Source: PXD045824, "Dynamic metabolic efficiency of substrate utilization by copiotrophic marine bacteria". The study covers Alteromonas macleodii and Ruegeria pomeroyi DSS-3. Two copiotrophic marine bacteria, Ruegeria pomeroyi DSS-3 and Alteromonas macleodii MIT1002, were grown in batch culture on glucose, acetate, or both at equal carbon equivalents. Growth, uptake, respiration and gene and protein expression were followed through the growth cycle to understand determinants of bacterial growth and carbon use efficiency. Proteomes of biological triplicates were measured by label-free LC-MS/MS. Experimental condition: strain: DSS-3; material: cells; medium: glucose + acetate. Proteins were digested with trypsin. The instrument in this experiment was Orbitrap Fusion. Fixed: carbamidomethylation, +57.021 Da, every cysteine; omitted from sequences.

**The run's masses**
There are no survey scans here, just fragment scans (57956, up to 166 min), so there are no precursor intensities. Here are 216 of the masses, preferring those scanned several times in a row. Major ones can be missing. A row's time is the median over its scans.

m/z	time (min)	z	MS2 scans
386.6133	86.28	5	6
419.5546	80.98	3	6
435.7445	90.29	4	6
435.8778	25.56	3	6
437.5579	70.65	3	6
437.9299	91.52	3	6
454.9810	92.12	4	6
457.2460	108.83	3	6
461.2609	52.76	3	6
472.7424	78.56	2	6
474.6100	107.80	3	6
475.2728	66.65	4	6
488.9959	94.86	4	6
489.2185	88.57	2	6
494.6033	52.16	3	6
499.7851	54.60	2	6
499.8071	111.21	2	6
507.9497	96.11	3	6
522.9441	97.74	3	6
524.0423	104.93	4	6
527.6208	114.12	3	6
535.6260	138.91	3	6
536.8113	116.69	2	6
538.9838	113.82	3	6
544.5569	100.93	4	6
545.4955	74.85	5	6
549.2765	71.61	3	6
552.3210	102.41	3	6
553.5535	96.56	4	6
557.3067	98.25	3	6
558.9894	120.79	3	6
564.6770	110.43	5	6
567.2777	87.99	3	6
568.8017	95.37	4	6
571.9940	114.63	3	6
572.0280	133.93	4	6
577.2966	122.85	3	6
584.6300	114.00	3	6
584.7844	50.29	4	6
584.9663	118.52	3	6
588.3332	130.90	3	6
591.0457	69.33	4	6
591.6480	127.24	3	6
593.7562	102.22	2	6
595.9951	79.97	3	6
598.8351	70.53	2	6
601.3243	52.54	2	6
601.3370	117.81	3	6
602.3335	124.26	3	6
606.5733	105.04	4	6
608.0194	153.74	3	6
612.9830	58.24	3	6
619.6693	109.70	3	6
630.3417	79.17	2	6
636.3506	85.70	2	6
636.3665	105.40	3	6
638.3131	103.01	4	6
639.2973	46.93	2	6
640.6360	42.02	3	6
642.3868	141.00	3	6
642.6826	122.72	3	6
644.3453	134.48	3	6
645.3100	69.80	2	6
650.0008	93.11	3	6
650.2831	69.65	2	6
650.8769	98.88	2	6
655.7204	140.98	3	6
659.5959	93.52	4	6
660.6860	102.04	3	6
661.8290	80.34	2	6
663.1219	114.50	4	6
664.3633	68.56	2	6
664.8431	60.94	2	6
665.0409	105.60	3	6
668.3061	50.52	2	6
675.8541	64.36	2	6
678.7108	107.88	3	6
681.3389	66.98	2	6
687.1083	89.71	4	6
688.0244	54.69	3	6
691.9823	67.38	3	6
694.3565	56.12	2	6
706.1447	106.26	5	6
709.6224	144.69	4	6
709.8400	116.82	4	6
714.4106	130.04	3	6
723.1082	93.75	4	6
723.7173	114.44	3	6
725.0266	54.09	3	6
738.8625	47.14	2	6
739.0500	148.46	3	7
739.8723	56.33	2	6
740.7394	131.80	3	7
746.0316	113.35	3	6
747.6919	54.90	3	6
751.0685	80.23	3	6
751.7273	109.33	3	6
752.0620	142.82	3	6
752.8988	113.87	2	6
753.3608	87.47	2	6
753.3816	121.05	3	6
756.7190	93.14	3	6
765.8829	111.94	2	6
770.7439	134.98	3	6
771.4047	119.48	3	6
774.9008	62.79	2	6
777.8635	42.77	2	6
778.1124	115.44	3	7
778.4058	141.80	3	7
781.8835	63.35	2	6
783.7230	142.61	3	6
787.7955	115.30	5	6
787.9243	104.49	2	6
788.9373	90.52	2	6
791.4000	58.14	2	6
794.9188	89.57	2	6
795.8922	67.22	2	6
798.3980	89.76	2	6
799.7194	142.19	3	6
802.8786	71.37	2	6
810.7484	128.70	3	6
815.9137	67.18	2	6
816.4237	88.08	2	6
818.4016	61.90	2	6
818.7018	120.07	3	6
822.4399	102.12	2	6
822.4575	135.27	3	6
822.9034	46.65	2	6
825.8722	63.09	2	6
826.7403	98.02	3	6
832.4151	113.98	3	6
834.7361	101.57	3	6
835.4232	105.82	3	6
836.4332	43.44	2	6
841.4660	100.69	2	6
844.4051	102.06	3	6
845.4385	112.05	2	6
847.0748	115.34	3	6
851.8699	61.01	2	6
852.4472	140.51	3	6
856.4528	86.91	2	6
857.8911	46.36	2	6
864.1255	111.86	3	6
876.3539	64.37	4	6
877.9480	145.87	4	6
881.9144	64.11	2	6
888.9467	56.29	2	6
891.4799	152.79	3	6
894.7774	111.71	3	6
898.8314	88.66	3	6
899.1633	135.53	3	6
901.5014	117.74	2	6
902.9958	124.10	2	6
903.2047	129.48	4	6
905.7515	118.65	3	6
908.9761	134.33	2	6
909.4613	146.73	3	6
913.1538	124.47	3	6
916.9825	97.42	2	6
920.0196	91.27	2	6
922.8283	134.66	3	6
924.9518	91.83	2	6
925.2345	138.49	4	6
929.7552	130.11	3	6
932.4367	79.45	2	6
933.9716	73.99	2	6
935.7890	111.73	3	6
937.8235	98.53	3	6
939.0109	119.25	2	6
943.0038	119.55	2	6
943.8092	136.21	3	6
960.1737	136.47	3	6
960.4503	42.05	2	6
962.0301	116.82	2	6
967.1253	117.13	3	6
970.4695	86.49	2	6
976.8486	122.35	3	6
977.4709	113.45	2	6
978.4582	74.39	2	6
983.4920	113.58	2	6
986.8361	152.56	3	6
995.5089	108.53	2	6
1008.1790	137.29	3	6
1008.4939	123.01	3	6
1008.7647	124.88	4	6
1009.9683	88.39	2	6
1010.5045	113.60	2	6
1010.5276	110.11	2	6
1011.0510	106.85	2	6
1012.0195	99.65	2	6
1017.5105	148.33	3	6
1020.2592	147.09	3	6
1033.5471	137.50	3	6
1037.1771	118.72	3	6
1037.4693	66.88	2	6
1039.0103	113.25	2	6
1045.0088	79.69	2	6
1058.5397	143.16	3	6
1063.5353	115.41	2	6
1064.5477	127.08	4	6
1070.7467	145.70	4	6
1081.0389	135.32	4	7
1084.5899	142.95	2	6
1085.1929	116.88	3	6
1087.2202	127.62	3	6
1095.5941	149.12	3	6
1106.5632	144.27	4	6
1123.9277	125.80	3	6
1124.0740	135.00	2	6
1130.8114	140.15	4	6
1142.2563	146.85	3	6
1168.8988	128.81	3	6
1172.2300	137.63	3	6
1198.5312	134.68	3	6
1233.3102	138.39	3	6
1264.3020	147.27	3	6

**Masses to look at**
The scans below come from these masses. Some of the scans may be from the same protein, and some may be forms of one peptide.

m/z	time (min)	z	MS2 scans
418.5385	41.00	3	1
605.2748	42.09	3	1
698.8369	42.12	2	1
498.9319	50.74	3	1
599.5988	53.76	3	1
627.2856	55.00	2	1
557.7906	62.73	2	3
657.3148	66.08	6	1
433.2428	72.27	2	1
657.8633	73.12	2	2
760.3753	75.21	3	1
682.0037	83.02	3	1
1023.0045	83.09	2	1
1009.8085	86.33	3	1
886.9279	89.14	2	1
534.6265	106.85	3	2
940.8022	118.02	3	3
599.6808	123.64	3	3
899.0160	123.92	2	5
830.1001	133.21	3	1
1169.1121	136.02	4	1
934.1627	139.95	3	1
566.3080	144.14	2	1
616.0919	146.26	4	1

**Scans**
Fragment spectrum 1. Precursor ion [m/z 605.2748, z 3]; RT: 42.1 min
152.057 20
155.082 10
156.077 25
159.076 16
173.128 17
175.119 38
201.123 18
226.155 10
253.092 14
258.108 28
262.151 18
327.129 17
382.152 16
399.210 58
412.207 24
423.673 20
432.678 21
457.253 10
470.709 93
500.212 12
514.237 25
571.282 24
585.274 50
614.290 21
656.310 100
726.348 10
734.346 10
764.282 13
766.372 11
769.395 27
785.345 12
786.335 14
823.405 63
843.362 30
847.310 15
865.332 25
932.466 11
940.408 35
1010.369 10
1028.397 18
Ranked matches:
  QGEVDHDTYIAADSHR, probable
Peak identities: y1 = 175.119, int. AAD = 258.108, b7-H2O^2+ = 382.152, y3 = 399.210, b8-H2O^2+ = 432.678, y4 = 514.237, y5 = 585.274, y6 = 656.310, b7-NH3 = 764.282, y7 = 769.395, b8-NH3 = 865.332, y8 = 932.466, b9-NH3 = 1028.397

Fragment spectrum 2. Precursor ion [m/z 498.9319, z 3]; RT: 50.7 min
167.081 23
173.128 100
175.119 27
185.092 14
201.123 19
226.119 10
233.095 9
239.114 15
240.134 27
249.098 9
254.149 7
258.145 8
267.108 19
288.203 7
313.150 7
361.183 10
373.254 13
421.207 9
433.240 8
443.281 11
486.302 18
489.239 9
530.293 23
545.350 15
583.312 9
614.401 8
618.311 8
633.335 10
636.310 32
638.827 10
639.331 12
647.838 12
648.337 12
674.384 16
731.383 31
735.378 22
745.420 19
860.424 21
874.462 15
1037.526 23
Ranked matches:
  SLEKYEAEERLK, confident
Peak identities: a2 = 173.128, b2 = 201.123, int. EKY = 421.207, y9^2+ = 583.312, y10-H2O^2+ = 638.827, y10-H2O^2+ isotope = 639.331, y10^2+ = 647.838, y10^2+ isotope = 648.337, y5 = 674.384, y6 = 745.420, y7 = 874.462, y8 = 1037.526

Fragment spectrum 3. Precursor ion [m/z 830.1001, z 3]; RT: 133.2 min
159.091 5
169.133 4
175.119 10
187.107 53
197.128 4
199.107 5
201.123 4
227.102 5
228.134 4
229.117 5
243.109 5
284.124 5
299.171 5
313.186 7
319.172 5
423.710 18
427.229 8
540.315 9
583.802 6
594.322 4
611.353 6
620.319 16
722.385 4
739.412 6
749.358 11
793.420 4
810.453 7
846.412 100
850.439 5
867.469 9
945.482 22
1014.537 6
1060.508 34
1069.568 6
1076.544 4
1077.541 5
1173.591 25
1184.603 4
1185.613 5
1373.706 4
Ranked matches:
  LANQLAQAGFTSIIDVPEGMLGSR, confident
Peak identities: int. VP-CO = 169.133, y1 = 175.119, int. VP = 197.128, int. PE-CO = 199.107, int. SI = 201.123, int. PE = 227.102, int. ID = 229.117, int. NQ = 243.109, int. PEG = 284.124, b3 = 299.171, int. QLA = 313.186, y3 = 319.172, y8^2+ = 423.710, b4 = 427.229, b5 = 540.315, b6-NH3 = 594.322, b6 = 611.353, y6 = 620.319, b7-NH3 = 722.385, b7 = 739.412, y7 = 749.358, b8-NH3 = 793.420, b8 = 810.453, y8 = 846.412, b9-NH3 = 850.439, b9 = 867.469, y9 = 945.482, b10 = 1014.537, y10 = 1060.508, y11 = 1173.591, b12-H2O = 1184.603, b12-H2O isotope = 1185.613, y13 = 1373.706

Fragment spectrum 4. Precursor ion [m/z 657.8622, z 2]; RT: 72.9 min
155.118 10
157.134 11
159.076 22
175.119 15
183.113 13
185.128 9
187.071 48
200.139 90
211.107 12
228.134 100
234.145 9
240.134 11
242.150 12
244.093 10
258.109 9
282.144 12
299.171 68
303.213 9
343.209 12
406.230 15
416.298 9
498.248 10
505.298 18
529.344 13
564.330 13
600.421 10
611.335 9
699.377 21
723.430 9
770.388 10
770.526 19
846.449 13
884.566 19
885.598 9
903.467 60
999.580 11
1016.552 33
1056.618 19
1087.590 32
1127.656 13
Ranked matches:
  NLALGFGHVGTTK, confident
Peak identities: int. LA-CO = 157.134, int. GT = 159.076, int. LA = 185.128, a2 = 200.139, b2-NH3 = 211.107, b2 = 228.134, int. ALG = 242.150, b3-NH3 = 282.144, b3 = 299.171, y4 = 406.230, y5 = 505.298, y7 = 699.377, y8 = 846.449, y9 = 903.467, y10 = 1016.552, y11 = 1087.590

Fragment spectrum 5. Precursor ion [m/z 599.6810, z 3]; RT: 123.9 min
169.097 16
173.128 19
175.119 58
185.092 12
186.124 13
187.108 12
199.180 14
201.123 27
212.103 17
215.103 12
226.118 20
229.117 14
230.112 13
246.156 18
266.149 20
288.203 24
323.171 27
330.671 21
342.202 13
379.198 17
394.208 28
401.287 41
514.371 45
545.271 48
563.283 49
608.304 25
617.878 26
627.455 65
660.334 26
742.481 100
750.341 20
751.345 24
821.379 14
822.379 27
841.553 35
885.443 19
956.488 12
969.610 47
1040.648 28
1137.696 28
Ranked matches:
  QTVYAPPAGAVDLLLIR, confident
Peak identities: int. AP = 169.097, int. TV-CO = 173.128, y1 = 175.119, int. VD-CO = 187.108, int. TV = 201.123, b2-H2O = 212.103, int. VD = 215.103, int. PAG = 226.118, int. DL = 229.117, b2 = 230.112, int. APP = 266.149, y2 = 288.203, int. PPAG = 323.171, int. DLL = 342.202, int. PPAGA = 394.208, y3 = 401.287, y4 = 514.371, b5-H2O = 545.271, b5 = 563.283, y12^2+ = 617.878, y5 = 627.455, b6 = 660.334, y6 = 742.481, y7 = 841.553, b9 = 885.443, b10 = 956.488, y9 = 969.610, y10 = 1040.648, y11 = 1137.696

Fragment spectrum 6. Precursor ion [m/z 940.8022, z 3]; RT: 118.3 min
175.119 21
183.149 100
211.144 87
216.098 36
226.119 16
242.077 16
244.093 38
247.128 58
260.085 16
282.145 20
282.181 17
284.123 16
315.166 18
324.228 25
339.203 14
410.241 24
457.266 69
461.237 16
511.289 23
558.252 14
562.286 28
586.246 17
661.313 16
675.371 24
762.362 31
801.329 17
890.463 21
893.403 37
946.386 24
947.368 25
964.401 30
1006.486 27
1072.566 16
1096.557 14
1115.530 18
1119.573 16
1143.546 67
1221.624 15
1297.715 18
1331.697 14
Ranked matches:
  DQEGGVNTYPIAQTPTTYVISQPIID, possible
Peak identities: a2 = 216.098, b2 = 244.093, y2 = 247.128, int. PIA = 282.181, int. VNT = 315.166, int. PII = 324.228, int. QPI = 339.203, int. PIAQ = 410.241, y4 = 457.266, int. PIAQT = 511.289, a6 = 558.252, int. PTTYV = 562.286, b6 = 586.246, int. PTTYVI = 675.371, b8 = 801.329, b9-H2O = 946.386, b9-NH3 = 947.368, b9 = 964.401

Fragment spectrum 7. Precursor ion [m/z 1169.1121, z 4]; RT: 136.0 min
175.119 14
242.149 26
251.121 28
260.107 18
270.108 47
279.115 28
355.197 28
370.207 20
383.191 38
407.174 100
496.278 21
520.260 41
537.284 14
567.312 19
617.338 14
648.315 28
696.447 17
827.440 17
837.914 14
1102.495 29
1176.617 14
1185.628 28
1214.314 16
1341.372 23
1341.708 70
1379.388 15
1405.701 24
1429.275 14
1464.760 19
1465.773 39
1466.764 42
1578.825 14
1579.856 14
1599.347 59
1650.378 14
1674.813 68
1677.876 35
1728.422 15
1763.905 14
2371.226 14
Ranked matches: no peptide assigned

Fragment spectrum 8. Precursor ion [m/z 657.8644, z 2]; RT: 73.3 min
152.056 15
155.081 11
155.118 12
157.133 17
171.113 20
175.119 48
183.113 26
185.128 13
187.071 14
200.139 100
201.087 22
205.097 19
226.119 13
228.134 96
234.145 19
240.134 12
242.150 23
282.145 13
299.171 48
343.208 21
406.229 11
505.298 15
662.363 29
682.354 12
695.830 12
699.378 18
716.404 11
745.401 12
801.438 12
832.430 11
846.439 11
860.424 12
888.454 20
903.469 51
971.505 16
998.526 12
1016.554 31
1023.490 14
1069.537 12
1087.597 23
The same precursor as scan 4 and at about the same time. Recurring here: that scan's b3, y4, y5, y7, y8, y9, y10 and y11.
Ranked matches:
  NLALGFGHVGTTK, confident
Peak identities: int. LA-CO = 157.133, int. LG = 171.113, int. LA = 185.128, a2 = 200.139, int. GF = 205.097, b2 = 228.134, int. ALG = 242.150, b3-NH3 = 282.145, b3 = 299.171, y4 = 406.229, y5 = 505.298, y7-NH3 = 682.354, y7 = 699.378, y8 = 846.439, y9 = 903.469, y10 = 1016.554, y11 = 1087.597

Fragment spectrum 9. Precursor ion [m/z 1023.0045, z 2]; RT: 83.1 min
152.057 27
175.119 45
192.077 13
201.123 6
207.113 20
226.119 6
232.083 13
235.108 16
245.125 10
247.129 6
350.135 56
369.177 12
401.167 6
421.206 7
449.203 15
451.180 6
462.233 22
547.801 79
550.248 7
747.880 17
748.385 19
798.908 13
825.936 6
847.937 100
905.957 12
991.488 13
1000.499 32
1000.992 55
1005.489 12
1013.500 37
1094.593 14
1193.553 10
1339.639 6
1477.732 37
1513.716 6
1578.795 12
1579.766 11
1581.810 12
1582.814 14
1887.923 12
Ranked matches:
  SFDVTPTSDERTFTVVSR picked at isotope +1, probable
Peak identities: y1 = 175.119, int. VT = 201.123, a2 = 207.113, b2 = 235.108, y2-NH3 = 245.125, b3 = 350.135, int. PTSD = 401.167, a4 = 421.206, b4 = 449.203, y9^2+ = 547.801, b5 = 550.248, y13^2+ = 747.880, y13^2+ isotope = 748.385, y15^2+ = 847.937, prec-H2O^2+ = 1013.500, y9 = 1094.593, y13-NH3 = 1477.732

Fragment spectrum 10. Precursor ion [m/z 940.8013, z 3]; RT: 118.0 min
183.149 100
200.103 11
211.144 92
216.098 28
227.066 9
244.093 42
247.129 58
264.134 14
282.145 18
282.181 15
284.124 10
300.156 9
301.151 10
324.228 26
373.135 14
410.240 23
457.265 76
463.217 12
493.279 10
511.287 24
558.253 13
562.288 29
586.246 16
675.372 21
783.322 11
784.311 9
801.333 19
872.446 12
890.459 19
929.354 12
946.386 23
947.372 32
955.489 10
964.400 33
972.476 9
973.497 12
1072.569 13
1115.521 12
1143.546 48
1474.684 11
Ranked matches:
  DQEGGVNTYPIAQTPTTYVISQPIID, probable
Peak identities: a2 = 216.098, b2-NH3 = 227.066, b2 = 244.093, y2 = 247.129, int. TPT-H2O = 282.145, int. PIA = 282.181, int. TPT = 300.156, int. AQT = 301.151, int. PII = 324.228, b3 = 373.135, int. PIAQ = 410.240, y4 = 457.265, int. PTTY = 463.217, int. PIAQT = 511.287, a6 = 558.253, int. PTTYV = 562.288, b6 = 586.246, int. PTTYVI = 675.372, b8-H2O = 783.322, b8-NH3 = 784.311, b8 = 801.333, b9-H2O = 946.386, b9-NH3 = 947.372, b9 = 964.400, b14 = 1474.684

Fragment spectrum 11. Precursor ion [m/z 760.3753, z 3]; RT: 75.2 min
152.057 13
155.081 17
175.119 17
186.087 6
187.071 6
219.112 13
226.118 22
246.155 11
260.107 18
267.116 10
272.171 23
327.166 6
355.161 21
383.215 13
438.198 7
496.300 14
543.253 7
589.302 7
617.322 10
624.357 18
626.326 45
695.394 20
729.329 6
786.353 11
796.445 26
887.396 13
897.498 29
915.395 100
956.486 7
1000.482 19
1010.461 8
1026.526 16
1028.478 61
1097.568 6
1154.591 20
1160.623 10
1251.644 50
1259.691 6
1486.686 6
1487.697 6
Ranked matches:
  ERQEWGEIPGAETTAQLHAR, confident
Peak identities: int. PG = 155.081, y1 = 175.119, int. GE = 187.071, int. PGA = 226.118, y2 = 246.155, int. PGAE = 355.161, y3 = 383.215, y4 = 496.300, b4 = 543.253, y12-H2O^2+ = 617.322, y5 = 624.357, y12^2+ = 626.326, y6 = 695.394, b5 = 729.329, b6 = 786.353, y7 = 796.445, a7 = 887.396, y8 = 897.498, b7 = 915.395, a8 = 1000.482, b8-H2O = 1010.461, y9 = 1026.526, b8 = 1028.478, y10 = 1097.568, y11 = 1154.591, y12 = 1251.644

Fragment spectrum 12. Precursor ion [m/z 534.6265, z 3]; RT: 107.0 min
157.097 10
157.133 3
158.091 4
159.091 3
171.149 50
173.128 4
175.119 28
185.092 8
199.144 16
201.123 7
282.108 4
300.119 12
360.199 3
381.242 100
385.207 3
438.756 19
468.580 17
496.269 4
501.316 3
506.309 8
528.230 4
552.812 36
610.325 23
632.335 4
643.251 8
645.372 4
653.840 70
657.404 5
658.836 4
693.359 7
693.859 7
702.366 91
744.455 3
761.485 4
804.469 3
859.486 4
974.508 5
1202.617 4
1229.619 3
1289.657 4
Ranked matches:
  VVPSDLDDVRAFLR, confident
Peak identities: int. PS-CO = 157.097, y1-NH3 = 158.091, a2 = 171.149, y1 = 175.119, int. PS = 185.092, b2 = 199.144, int. PSD-H2O = 282.108, int. PSD = 300.119, y6^2+ = 381.242, y7^2+ = 438.756, y12^3+ = 468.580, y8^2+ = 496.269, y4 = 506.309, int. PSDLD = 528.230, y9^2+ = 552.812, y10^2+ = 610.325, y11^2+ = 653.840, y12-H2O^2+ = 693.359, y12-NH3^2+ = 693.859, y12^2+ = 702.366, y6-NH3 = 744.455, y6 = 761.485, y7-NH3 = 859.486, y8-NH3 = 974.508, y10-NH3 = 1202.617, y11-NH3 = 1289.657

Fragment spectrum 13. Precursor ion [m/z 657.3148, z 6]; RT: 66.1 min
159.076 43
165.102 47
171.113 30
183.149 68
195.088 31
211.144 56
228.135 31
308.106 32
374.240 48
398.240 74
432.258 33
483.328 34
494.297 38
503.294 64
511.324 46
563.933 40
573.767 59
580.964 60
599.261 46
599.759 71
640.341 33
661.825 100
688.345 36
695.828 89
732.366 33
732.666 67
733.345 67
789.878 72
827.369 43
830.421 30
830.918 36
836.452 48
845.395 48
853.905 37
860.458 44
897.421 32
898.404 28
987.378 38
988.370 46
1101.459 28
Ranked matches:
  HGESQPARPGEPFPHVDGQGDPALHPEGEAQAHAVGTR picked at isotope +3, possible
  HGESQPARPGEPFPHVDGQ(+0.98)GDPALHPEGEAQAHAVGTR picked at isotope +2, unlikely
Either deamidation, or the instrument picked a heavier isotope.
Peak identities, taking the likeliest candidate: b2 = 195.088, int. AVG = 228.135, y4 = 432.258, y5 = 503.294, b11^2+ = 573.767, y17^3+ = 580.964, y13^2+ = 661.825, b13^2+ = 695.828, b21^3+ = 732.666, b8-H2O = 845.395, b16-NH3^2+ = 853.905

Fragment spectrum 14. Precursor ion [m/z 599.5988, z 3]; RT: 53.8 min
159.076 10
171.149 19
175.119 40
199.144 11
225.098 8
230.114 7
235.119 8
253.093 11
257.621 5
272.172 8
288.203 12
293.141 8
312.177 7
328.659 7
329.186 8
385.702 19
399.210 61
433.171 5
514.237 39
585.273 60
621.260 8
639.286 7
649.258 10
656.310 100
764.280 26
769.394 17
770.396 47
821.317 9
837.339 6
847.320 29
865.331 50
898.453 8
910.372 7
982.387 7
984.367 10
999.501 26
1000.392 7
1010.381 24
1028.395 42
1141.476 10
Relative to scan 1, this peptide measures about 17.03 Da lighter. Shared peaks include that scan's y1, y3, y4, y5, y6 and y7.
Ranked matches:
  (-17.03)-QGEVDHDTYIAADSHR, confident
Peak identities: y1 = 175.119, int. SH = 225.098, int. DH = 253.093, y4^2+ = 257.621, y5^2+ = 293.141, y2 = 312.177, y6^2+ = 328.659, y3 = 399.210, b8^2+ = 433.171, y4 = 514.237, y5 = 585.273, a6 = 621.260, y6-NH3 = 639.286, b6 = 649.258, y6 = 656.310, b7 = 764.280, y7 = 769.394, a8 = 837.339, b8-H2O = 847.320, b8 = 865.331, b9-H2O = 1010.381, b9 = 1028.395, b10 = 1141.476

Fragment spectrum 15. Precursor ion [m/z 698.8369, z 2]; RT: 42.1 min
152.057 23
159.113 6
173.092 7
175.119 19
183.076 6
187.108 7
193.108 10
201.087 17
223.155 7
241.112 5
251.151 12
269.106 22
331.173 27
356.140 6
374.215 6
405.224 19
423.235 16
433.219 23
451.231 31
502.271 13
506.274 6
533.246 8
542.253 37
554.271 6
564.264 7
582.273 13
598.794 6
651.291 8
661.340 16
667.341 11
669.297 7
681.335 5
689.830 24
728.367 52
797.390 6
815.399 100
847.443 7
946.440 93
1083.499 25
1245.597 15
Ranked matches:
  EALHMSPEQAQR, confident
Peak identities: a2 = 173.092, y1 = 175.119, b2-H2O = 183.076, b2 = 201.087, int. LH-CO = 223.155, int. HM-CO = 241.112, int. LH = 251.151, int. HM = 269.106, int. HMS = 356.140, y3 = 374.215, a4 = 423.235, b4-H2O = 433.219, b4 = 451.231, y4 = 502.271, y9-H2O^2+ = 533.246, y9^2+ = 542.253, a5 = 554.271, b5-H2O = 564.264, b5 = 582.273, y10^2+ = 598.794, b6-H2O = 651.291, b6 = 669.297, prec-H2O^2+ = 689.830, y6 = 728.367, y7-H2O = 797.390, y7 = 815.399, y8 = 946.440, y9 = 1083.499

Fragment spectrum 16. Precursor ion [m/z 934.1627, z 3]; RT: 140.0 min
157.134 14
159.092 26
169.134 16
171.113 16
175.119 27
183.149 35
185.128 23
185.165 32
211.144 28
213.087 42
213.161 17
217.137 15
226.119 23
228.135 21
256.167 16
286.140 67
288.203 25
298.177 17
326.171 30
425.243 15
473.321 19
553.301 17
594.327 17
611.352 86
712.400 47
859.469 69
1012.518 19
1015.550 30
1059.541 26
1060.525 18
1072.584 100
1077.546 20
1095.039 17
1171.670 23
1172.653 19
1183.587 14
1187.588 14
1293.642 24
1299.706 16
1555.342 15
Ranked matches:
  ALAMTGFNASLPDIVQVGGVFTPPELR, probable
Peak identities: a2 = 157.134, y1 = 175.119, int. LP-CO = 183.149, b2 = 185.128, int. IV-CO = 185.165, int. LP = 211.144, int. PD = 213.087, int. IV = 213.161, int. VQ = 228.135, b3 = 256.167, y2 = 288.203, int. SLP = 298.177, int. LPD = 326.171, int. PDIV = 425.243, int. PDIVQ = 553.301, y5-NH3 = 594.327, y5 = 611.352, y6 = 712.400, y7 = 859.469, y9 = 1015.550, b11-H2O = 1059.541, b11-NH3 = 1060.525, y10 = 1072.584, b11 = 1077.546, y12 = 1299.706

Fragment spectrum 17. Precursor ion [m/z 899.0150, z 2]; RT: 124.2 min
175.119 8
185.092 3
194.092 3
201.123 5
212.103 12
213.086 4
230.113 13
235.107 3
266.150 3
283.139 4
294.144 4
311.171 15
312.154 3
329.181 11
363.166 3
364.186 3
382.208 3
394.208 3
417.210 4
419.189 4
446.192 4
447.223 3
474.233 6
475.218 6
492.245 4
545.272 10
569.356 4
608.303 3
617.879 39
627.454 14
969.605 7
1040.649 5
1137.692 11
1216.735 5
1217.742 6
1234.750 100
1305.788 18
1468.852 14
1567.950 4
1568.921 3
Same neutral mass as scan 5, at another charge and at about the same time. Recurring here: scan 5's b2, y1, y5, y9, y10, y11 and y12^2+.
Ranked matches:
  QTVYAPPAGAVDLLLIR, confident
Peak identities: y1 = 175.119, int. TV = 201.123, b2-H2O = 212.103, b2-NH3 = 213.086, b2 = 230.113, int. YA = 235.107, int. APP = 266.150, b3-H2O = 311.171, b3-NH3 = 312.154, b3 = 329.181, int. TVY = 364.186, int. PPAGA = 394.208, b4-H2O = 474.233, b4-NH3 = 475.218, b4 = 492.245, b5-H2O = 545.272, y11^2+ = 569.356, y12^2+ = 617.879, y5 = 627.454, y9 = 969.605, y10 = 1040.649, y11 = 1137.692, y12-H2O = 1216.735, y12-H2O isotope = 1217.742, y12 = 1234.750, y13 = 1305.788, y14 = 1468.852

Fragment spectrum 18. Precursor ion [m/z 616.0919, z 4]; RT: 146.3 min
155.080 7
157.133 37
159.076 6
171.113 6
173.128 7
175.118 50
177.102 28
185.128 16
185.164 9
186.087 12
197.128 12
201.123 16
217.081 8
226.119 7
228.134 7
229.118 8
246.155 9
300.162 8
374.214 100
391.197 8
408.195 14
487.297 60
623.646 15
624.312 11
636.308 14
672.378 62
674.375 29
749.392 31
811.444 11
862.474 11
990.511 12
Ranked matches: no peptide assigned

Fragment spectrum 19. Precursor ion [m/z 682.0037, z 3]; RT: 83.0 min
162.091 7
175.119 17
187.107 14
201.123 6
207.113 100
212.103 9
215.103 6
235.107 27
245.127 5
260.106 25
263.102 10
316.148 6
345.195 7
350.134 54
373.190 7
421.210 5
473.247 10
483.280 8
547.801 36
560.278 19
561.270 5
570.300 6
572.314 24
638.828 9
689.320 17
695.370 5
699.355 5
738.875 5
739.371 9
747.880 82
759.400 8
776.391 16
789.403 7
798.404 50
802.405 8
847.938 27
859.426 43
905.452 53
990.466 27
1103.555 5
Ranked matches:
  SFDVTPTSDERTFTVVSR, probable
Peak identities: y1 = 175.119, int. VS = 187.107, int. VT = 201.123, a2 = 207.113, int. DV = 215.103, b2 = 235.107, y2-NH3 = 245.127, int. FD = 263.102, int. DVT = 316.148, b3 = 350.134, y8^2+ = 483.280, y9^2+ = 547.801, y12^2+ = 699.355, y13-H2O^2+ = 738.875, y13-NH3^2+ = 739.371, y13^2+ = 747.880, y14-H2O^2+ = 789.403, y14^2+ = 798.404, y15^2+ = 847.938, y16^2+ = 905.452

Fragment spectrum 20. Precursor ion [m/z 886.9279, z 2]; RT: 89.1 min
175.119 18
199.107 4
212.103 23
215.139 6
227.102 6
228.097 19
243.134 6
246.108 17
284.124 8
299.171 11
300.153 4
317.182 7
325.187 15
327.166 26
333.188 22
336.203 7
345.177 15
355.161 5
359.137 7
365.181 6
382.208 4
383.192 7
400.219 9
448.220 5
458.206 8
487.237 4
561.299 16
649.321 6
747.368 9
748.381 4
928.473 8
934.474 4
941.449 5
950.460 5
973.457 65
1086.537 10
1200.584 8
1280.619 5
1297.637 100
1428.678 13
Ranked matches:
  SGTVMPNLPEADLDSAR, confident
Peak identities: y1 = 175.119, int. PE-CO = 199.107, int. PN = 212.103, int. PE = 227.102, b3-H2O = 228.097, b3 = 246.108, int. ADL = 300.153, a4 = 317.182, int. PNL = 325.187, b4-H2O = 327.166, y3 = 333.188, b4 = 345.177, b5-H2O = 458.206, y9^2+ = 487.237, y5 = 561.299, y12^2+ = 649.321, y7 = 747.368, y9 = 973.457, y10 = 1086.537, y11 = 1200.584, y12-NH3 = 1280.619, y12 = 1297.637, y13 = 1428.678

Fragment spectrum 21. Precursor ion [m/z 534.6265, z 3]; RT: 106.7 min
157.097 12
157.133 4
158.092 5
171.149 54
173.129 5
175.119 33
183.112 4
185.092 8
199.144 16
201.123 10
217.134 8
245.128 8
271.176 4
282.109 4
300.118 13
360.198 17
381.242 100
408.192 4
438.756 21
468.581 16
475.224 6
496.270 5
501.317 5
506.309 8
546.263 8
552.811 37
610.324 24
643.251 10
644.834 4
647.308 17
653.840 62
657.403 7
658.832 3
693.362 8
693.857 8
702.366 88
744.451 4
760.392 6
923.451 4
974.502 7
Same precursor as scan 12 and at about the same time. The peaks in common include scan 12's y6^2+, y7^2+, y8^2+, y9^2+, y10^2+, y11^2+, y12^2+ and y12^3+.
Ranked matches:
  VVPSDLDDVRAFLR, confident
Peak identities: y1-NH3 = 158.092, a2 = 171.149, y1 = 175.119, int. PS = 185.092, b2 = 199.144, y2-NH3 = 271.176, int. PSD-H2O = 282.109, int. PSD = 300.118, y6^2+ = 381.242, y7^2+ = 438.756, y12^3+ = 468.581, y8^2+ = 496.270, y4 = 506.309, y9^2+ = 552.811, y10^2+ = 610.324, y11-H2O^2+ = 644.834, y11^2+ = 653.840, y12-H2O^2+ = 693.362, y12-NH3^2+ = 693.857, y12^2+ = 702.366, y6-NH3 = 744.451, y8-NH3 = 974.502
Further peaks fit a co-eluting peptide: GVFGAPFYITADGQR (3+, m/z 533.60): b2 = 157.097, y3 = 360.198, y4 = 475.224, y5 = 546.263, y6 = 647.308, y7 = 760.392, y8 = 923.451

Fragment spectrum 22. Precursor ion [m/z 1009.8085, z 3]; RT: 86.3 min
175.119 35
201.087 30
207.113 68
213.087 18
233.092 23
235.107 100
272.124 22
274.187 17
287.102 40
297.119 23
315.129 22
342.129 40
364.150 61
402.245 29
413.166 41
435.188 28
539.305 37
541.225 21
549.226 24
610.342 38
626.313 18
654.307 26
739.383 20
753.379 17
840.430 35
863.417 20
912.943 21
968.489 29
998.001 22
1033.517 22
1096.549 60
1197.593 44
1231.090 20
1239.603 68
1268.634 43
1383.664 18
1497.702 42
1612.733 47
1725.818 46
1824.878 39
Ranked matches: no confident match
Seems to contain ions of: YAEANPDEAAGIVLDNDATGAQTEAHQVR (3+, m/z 1009.47): y1 = 175.119, b2 = 235.107, y2 = 274.187, b3 = 364.150, y3 = 402.245, b4 = 435.188, y4 = 539.305, y5 = 610.342, y6 = 739.383, y7 = 840.430, y8 = 968.489, y10 = 1096.549, y11 = 1197.593, y12 = 1268.634, y13 = 1383.664, y14 = 1497.702, y15 = 1612.733, y16 = 1725.818, y17 = 1824.878

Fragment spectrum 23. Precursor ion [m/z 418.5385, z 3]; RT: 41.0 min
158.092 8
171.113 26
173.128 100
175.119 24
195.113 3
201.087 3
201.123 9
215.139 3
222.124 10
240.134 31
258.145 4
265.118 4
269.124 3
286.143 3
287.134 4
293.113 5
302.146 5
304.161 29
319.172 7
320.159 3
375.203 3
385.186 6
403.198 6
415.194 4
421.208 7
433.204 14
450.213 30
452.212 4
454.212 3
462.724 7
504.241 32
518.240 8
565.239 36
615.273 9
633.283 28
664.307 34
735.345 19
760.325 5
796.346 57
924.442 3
Compared with scan 2, the neutral mass is about 241.18 Da lighter. The peaks in common include that scan's b2. Shifted by that mass, divided by the ion's charge: that scan's y5 to 433.204 (y3 here), y6 to 504.241 (y4 here), y7 to 633.283 (y5 here), y8 to 796.346 (y6 here), y9^2+ to 462.724 (y7^2+ here).
Ranked matches:
  SLEKYEAEER, confident
Peak identities: y1-NH3 = 158.092, a2 = 173.128, y1 = 175.119, int. EA = 201.087, b2 = 201.123, int. EK-H2O = 240.134, int. EK = 258.145, int. YE-CO = 265.118, y2-NH3 = 287.134, int. YE = 293.113, y2 = 304.161, int. EKY-H2O = 403.198, y3-H2O = 415.194, int. EKY = 421.208, y3 = 433.204, y7-NH3^2+ = 454.212, y7^2+ = 462.724, y4 = 504.241, y8-H2O^2+ = 518.240, y5-H2O = 615.273, y5 = 633.283, y6 = 796.346, y7 = 924.442
Further peaks fit a co-eluting peptide: VAVDMSGR (2+, m/z 417.71): b2 = 171.113, y3 = 319.172, y4 = 450.213, y5 = 565.239, y6 = 664.307, y7 = 735.345

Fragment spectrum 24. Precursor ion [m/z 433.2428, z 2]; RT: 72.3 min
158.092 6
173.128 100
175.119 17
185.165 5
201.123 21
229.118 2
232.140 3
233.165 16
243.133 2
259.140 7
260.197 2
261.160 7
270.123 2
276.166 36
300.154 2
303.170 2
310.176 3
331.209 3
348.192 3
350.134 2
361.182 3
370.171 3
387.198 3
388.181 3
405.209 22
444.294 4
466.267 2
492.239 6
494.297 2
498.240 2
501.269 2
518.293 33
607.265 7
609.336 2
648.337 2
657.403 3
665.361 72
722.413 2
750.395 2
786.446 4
Ranked matches:
  SLFLETR, confident
Peak identities: y1-NH3 = 158.092, a2 = 173.128, y1 = 175.119, b2 = 201.123, int. LF-CO = 233.165, int. LE = 243.133, y2-NH3 = 259.140, int. LF = 261.160, y2 = 276.166, b3 = 348.192, y3-H2O = 387.198, y3-NH3 = 388.181, y3 = 405.209, y4-NH3 = 501.269, y4 = 518.293, y5-NH3 = 648.337, y5 = 665.361

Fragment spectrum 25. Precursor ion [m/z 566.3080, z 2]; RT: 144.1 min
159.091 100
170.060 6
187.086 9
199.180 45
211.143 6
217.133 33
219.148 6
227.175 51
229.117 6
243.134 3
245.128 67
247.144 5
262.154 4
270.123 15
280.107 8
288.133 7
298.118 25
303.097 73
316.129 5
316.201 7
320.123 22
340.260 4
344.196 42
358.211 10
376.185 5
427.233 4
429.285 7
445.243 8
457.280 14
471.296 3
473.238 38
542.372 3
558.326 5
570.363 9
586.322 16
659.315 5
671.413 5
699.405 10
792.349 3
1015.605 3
Ranked matches:
  LLLPFVEWD, probable
Peak identities: immonium W = 159.091, a2 = 199.180, b2 = 227.175, y2 = 320.123, b3 = 340.260, int. PFV = 344.196, int. LPF = 358.211, int. FVE = 376.185, int. LPFV = 457.280, int. LLPF = 471.296, int. PFVE = 473.238, int. PFVEW = 659.315, y6 = 792.349

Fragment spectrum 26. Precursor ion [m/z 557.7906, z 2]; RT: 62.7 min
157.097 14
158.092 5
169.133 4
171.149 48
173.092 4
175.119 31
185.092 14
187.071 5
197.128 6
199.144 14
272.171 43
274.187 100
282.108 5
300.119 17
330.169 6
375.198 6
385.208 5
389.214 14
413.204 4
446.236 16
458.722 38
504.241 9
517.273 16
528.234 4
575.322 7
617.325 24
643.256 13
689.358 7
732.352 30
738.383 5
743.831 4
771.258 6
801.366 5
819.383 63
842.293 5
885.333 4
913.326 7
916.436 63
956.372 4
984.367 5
Relative to scan 12, the neutral mass is about 487.29 Da lighter. Shared peaks include that scan's b2 and y1. Moved by the same mass, divided by the ion's charge: that scan's y6 to 274.187 (y2 here), y12^2+ to 458.722 (y8^2+ here).
Ranked matches:
  VVPSDLDDVR, confident
Peak identities: int. PS-CO = 157.097, y1-NH3 = 158.092, int. VP-CO = 169.133, a2 = 171.149, y1 = 175.119, int. PS = 185.092, int. VP = 197.128, b2 = 199.144, y2 = 274.187, int. PSD-H2O = 282.108, int. PSD = 300.119, y3 = 389.214, int. PSDL = 413.204, y8^2+ = 458.722, y4 = 504.241, y5 = 617.325, int. PSDLDD = 643.256, y6 = 732.352, y7-H2O = 801.366, y7 = 819.383, y8 = 916.436

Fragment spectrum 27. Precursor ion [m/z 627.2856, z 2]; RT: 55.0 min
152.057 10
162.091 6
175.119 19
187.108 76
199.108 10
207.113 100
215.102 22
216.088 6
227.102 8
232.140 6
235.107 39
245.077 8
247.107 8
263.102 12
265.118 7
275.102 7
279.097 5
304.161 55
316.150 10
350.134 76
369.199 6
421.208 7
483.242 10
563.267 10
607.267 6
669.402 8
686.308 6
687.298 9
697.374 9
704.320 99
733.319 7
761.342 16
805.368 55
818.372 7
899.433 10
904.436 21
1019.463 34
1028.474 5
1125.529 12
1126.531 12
Relative to scan 19, this peptide measures about 790.43 Da lighter. Shared peaks include scan 19's b2, b3 and y1.
Ranked matches:
  SFDVTPTSDER, confident
Peak identities: y1 = 175.119, int. TP = 199.108, a2 = 207.113, b2 = 235.107, int. DE = 245.077, int. FD = 263.102, y2 = 304.161, int. DVT = 316.150, b3 = 350.134, y5 = 607.267, y6-H2O = 686.308, y6-NH3 = 687.298, y6 = 704.320, y7 = 805.368, y8 = 904.436, y9 = 1019.463
Further peaks fit a co-eluting peptide: DVEYDEPESDTINHGR (3+, m/z 625.94): b2 = 215.102, y2 = 232.140, y3 = 369.199, y4 = 483.242, y6 = 697.374, y8 = 899.433, y9 = 1028.474, y10 = 1125.529

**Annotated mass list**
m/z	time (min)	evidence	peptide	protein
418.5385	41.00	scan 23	SLEKYEAEER	Uncharacterized protein (V5UYX9)
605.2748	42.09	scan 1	QGEVDHDTYIAADSHR	Acetyltransferase, GNAT family (Q5LMD6)
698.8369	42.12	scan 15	EALHMSPEQAQR	Acetyltransferase, GNAT family (Q5LMD6)
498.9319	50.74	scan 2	SLEKYEAEERLK	Uncharacterized protein (V5UYX9)
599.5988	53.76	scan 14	(-17.03)-QGEVDHDTYIAADSHR	Acetyltransferase, GNAT family (Q5LMD6)
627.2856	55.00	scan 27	SFDVTPTSDER	Uncharacterized protein (V5UYX9)
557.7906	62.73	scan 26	VVPSDLDDVR	Acetyltransferase, GNAT family (Q5LMD6)
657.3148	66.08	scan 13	HGESQPARPGEPFPHVDGQGDPALHPEGEAQAHAVGTR picked at isotope +3 (uncertain)	Phosphoglycerate mutase family protein (Q5LS00), if the peptide is right
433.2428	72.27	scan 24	SLFLETR	Uncharacterized protein (V5UYX9)
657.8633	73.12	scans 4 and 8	NLALGFGHVGTTK	Uncharacterized protein (V5UYX9)
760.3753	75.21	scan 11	ERQEWGEIPGAETTAQLHAR	Phosphoglycerate mutase family protein (Q5LS00)
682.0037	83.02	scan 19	SFDVTPTSDERTFTVVSR	Uncharacterized protein (V5UYX9)
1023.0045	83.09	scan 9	SFDVTPTSDERTFTVVSR picked at isotope +1	Uncharacterized protein (V5UYX9)
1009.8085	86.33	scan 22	unlabelled	-
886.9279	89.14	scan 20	SGTVMPNLPEADLDSAR	Acetyltransferase, GNAT family (Q5LMD6)
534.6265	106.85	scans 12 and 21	VVPSDLDDVRAFLR	Acetyltransferase, GNAT family (Q5LMD6)
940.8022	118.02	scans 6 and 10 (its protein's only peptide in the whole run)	DQEGGVNTYPIAQTPTTYVISQPIID	Uncharacterized protein (Q5LTL2) (rests on one peptide)
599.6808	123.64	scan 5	QTVYAPPAGAVDLLLIR	Phosphoglycerate mutase family protein (Q5LS00)
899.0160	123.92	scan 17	QTVYAPPAGAVDLLLIR	Phosphoglycerate mutase family protein (Q5LS00)
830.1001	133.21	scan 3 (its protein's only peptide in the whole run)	LANQLAQAGFTSIIDVPEGMLGSR	Rhodanese domain-containing protein (Q5LPF6) (rests on one peptide)
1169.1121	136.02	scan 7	unlabelled	-
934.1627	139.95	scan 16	ALAMTGFNASLPDIVQVGGVFTPPELR	Acetyltransferase, GNAT family (Q5LMD6)
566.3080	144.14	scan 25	LLLPFVEWD	Uncharacterized protein (V5UYX9)
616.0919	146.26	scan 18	unlabelled	-

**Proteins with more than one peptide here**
- Scans 1, 12, 14, 15, 16, 20, 21 and 26: 6 peptides of Acetyltransferase, GNAT family (SPO3628, Q5LMD6). These scans cover residues 6-19, 65-81, 159-186 and 194-220 of its 281 residues.
- Scans 2, 4, 8, 9, 19, 23, 24, 25 and 27: 7 peptides of Uncharacterized protein (SPO2723a, V5UYX9). These scans cover residues 5-23, 86-98, 172-189 and 213-221 of its 221 residues.
- Scans 5, 11 and 17: 2 peptides of Phosphoglycerate mutase family protein (SPO1970, Q5LS00). These scans cover residues 7-23 and 128-147 of its 218 residues. Scan 13 may belong here too.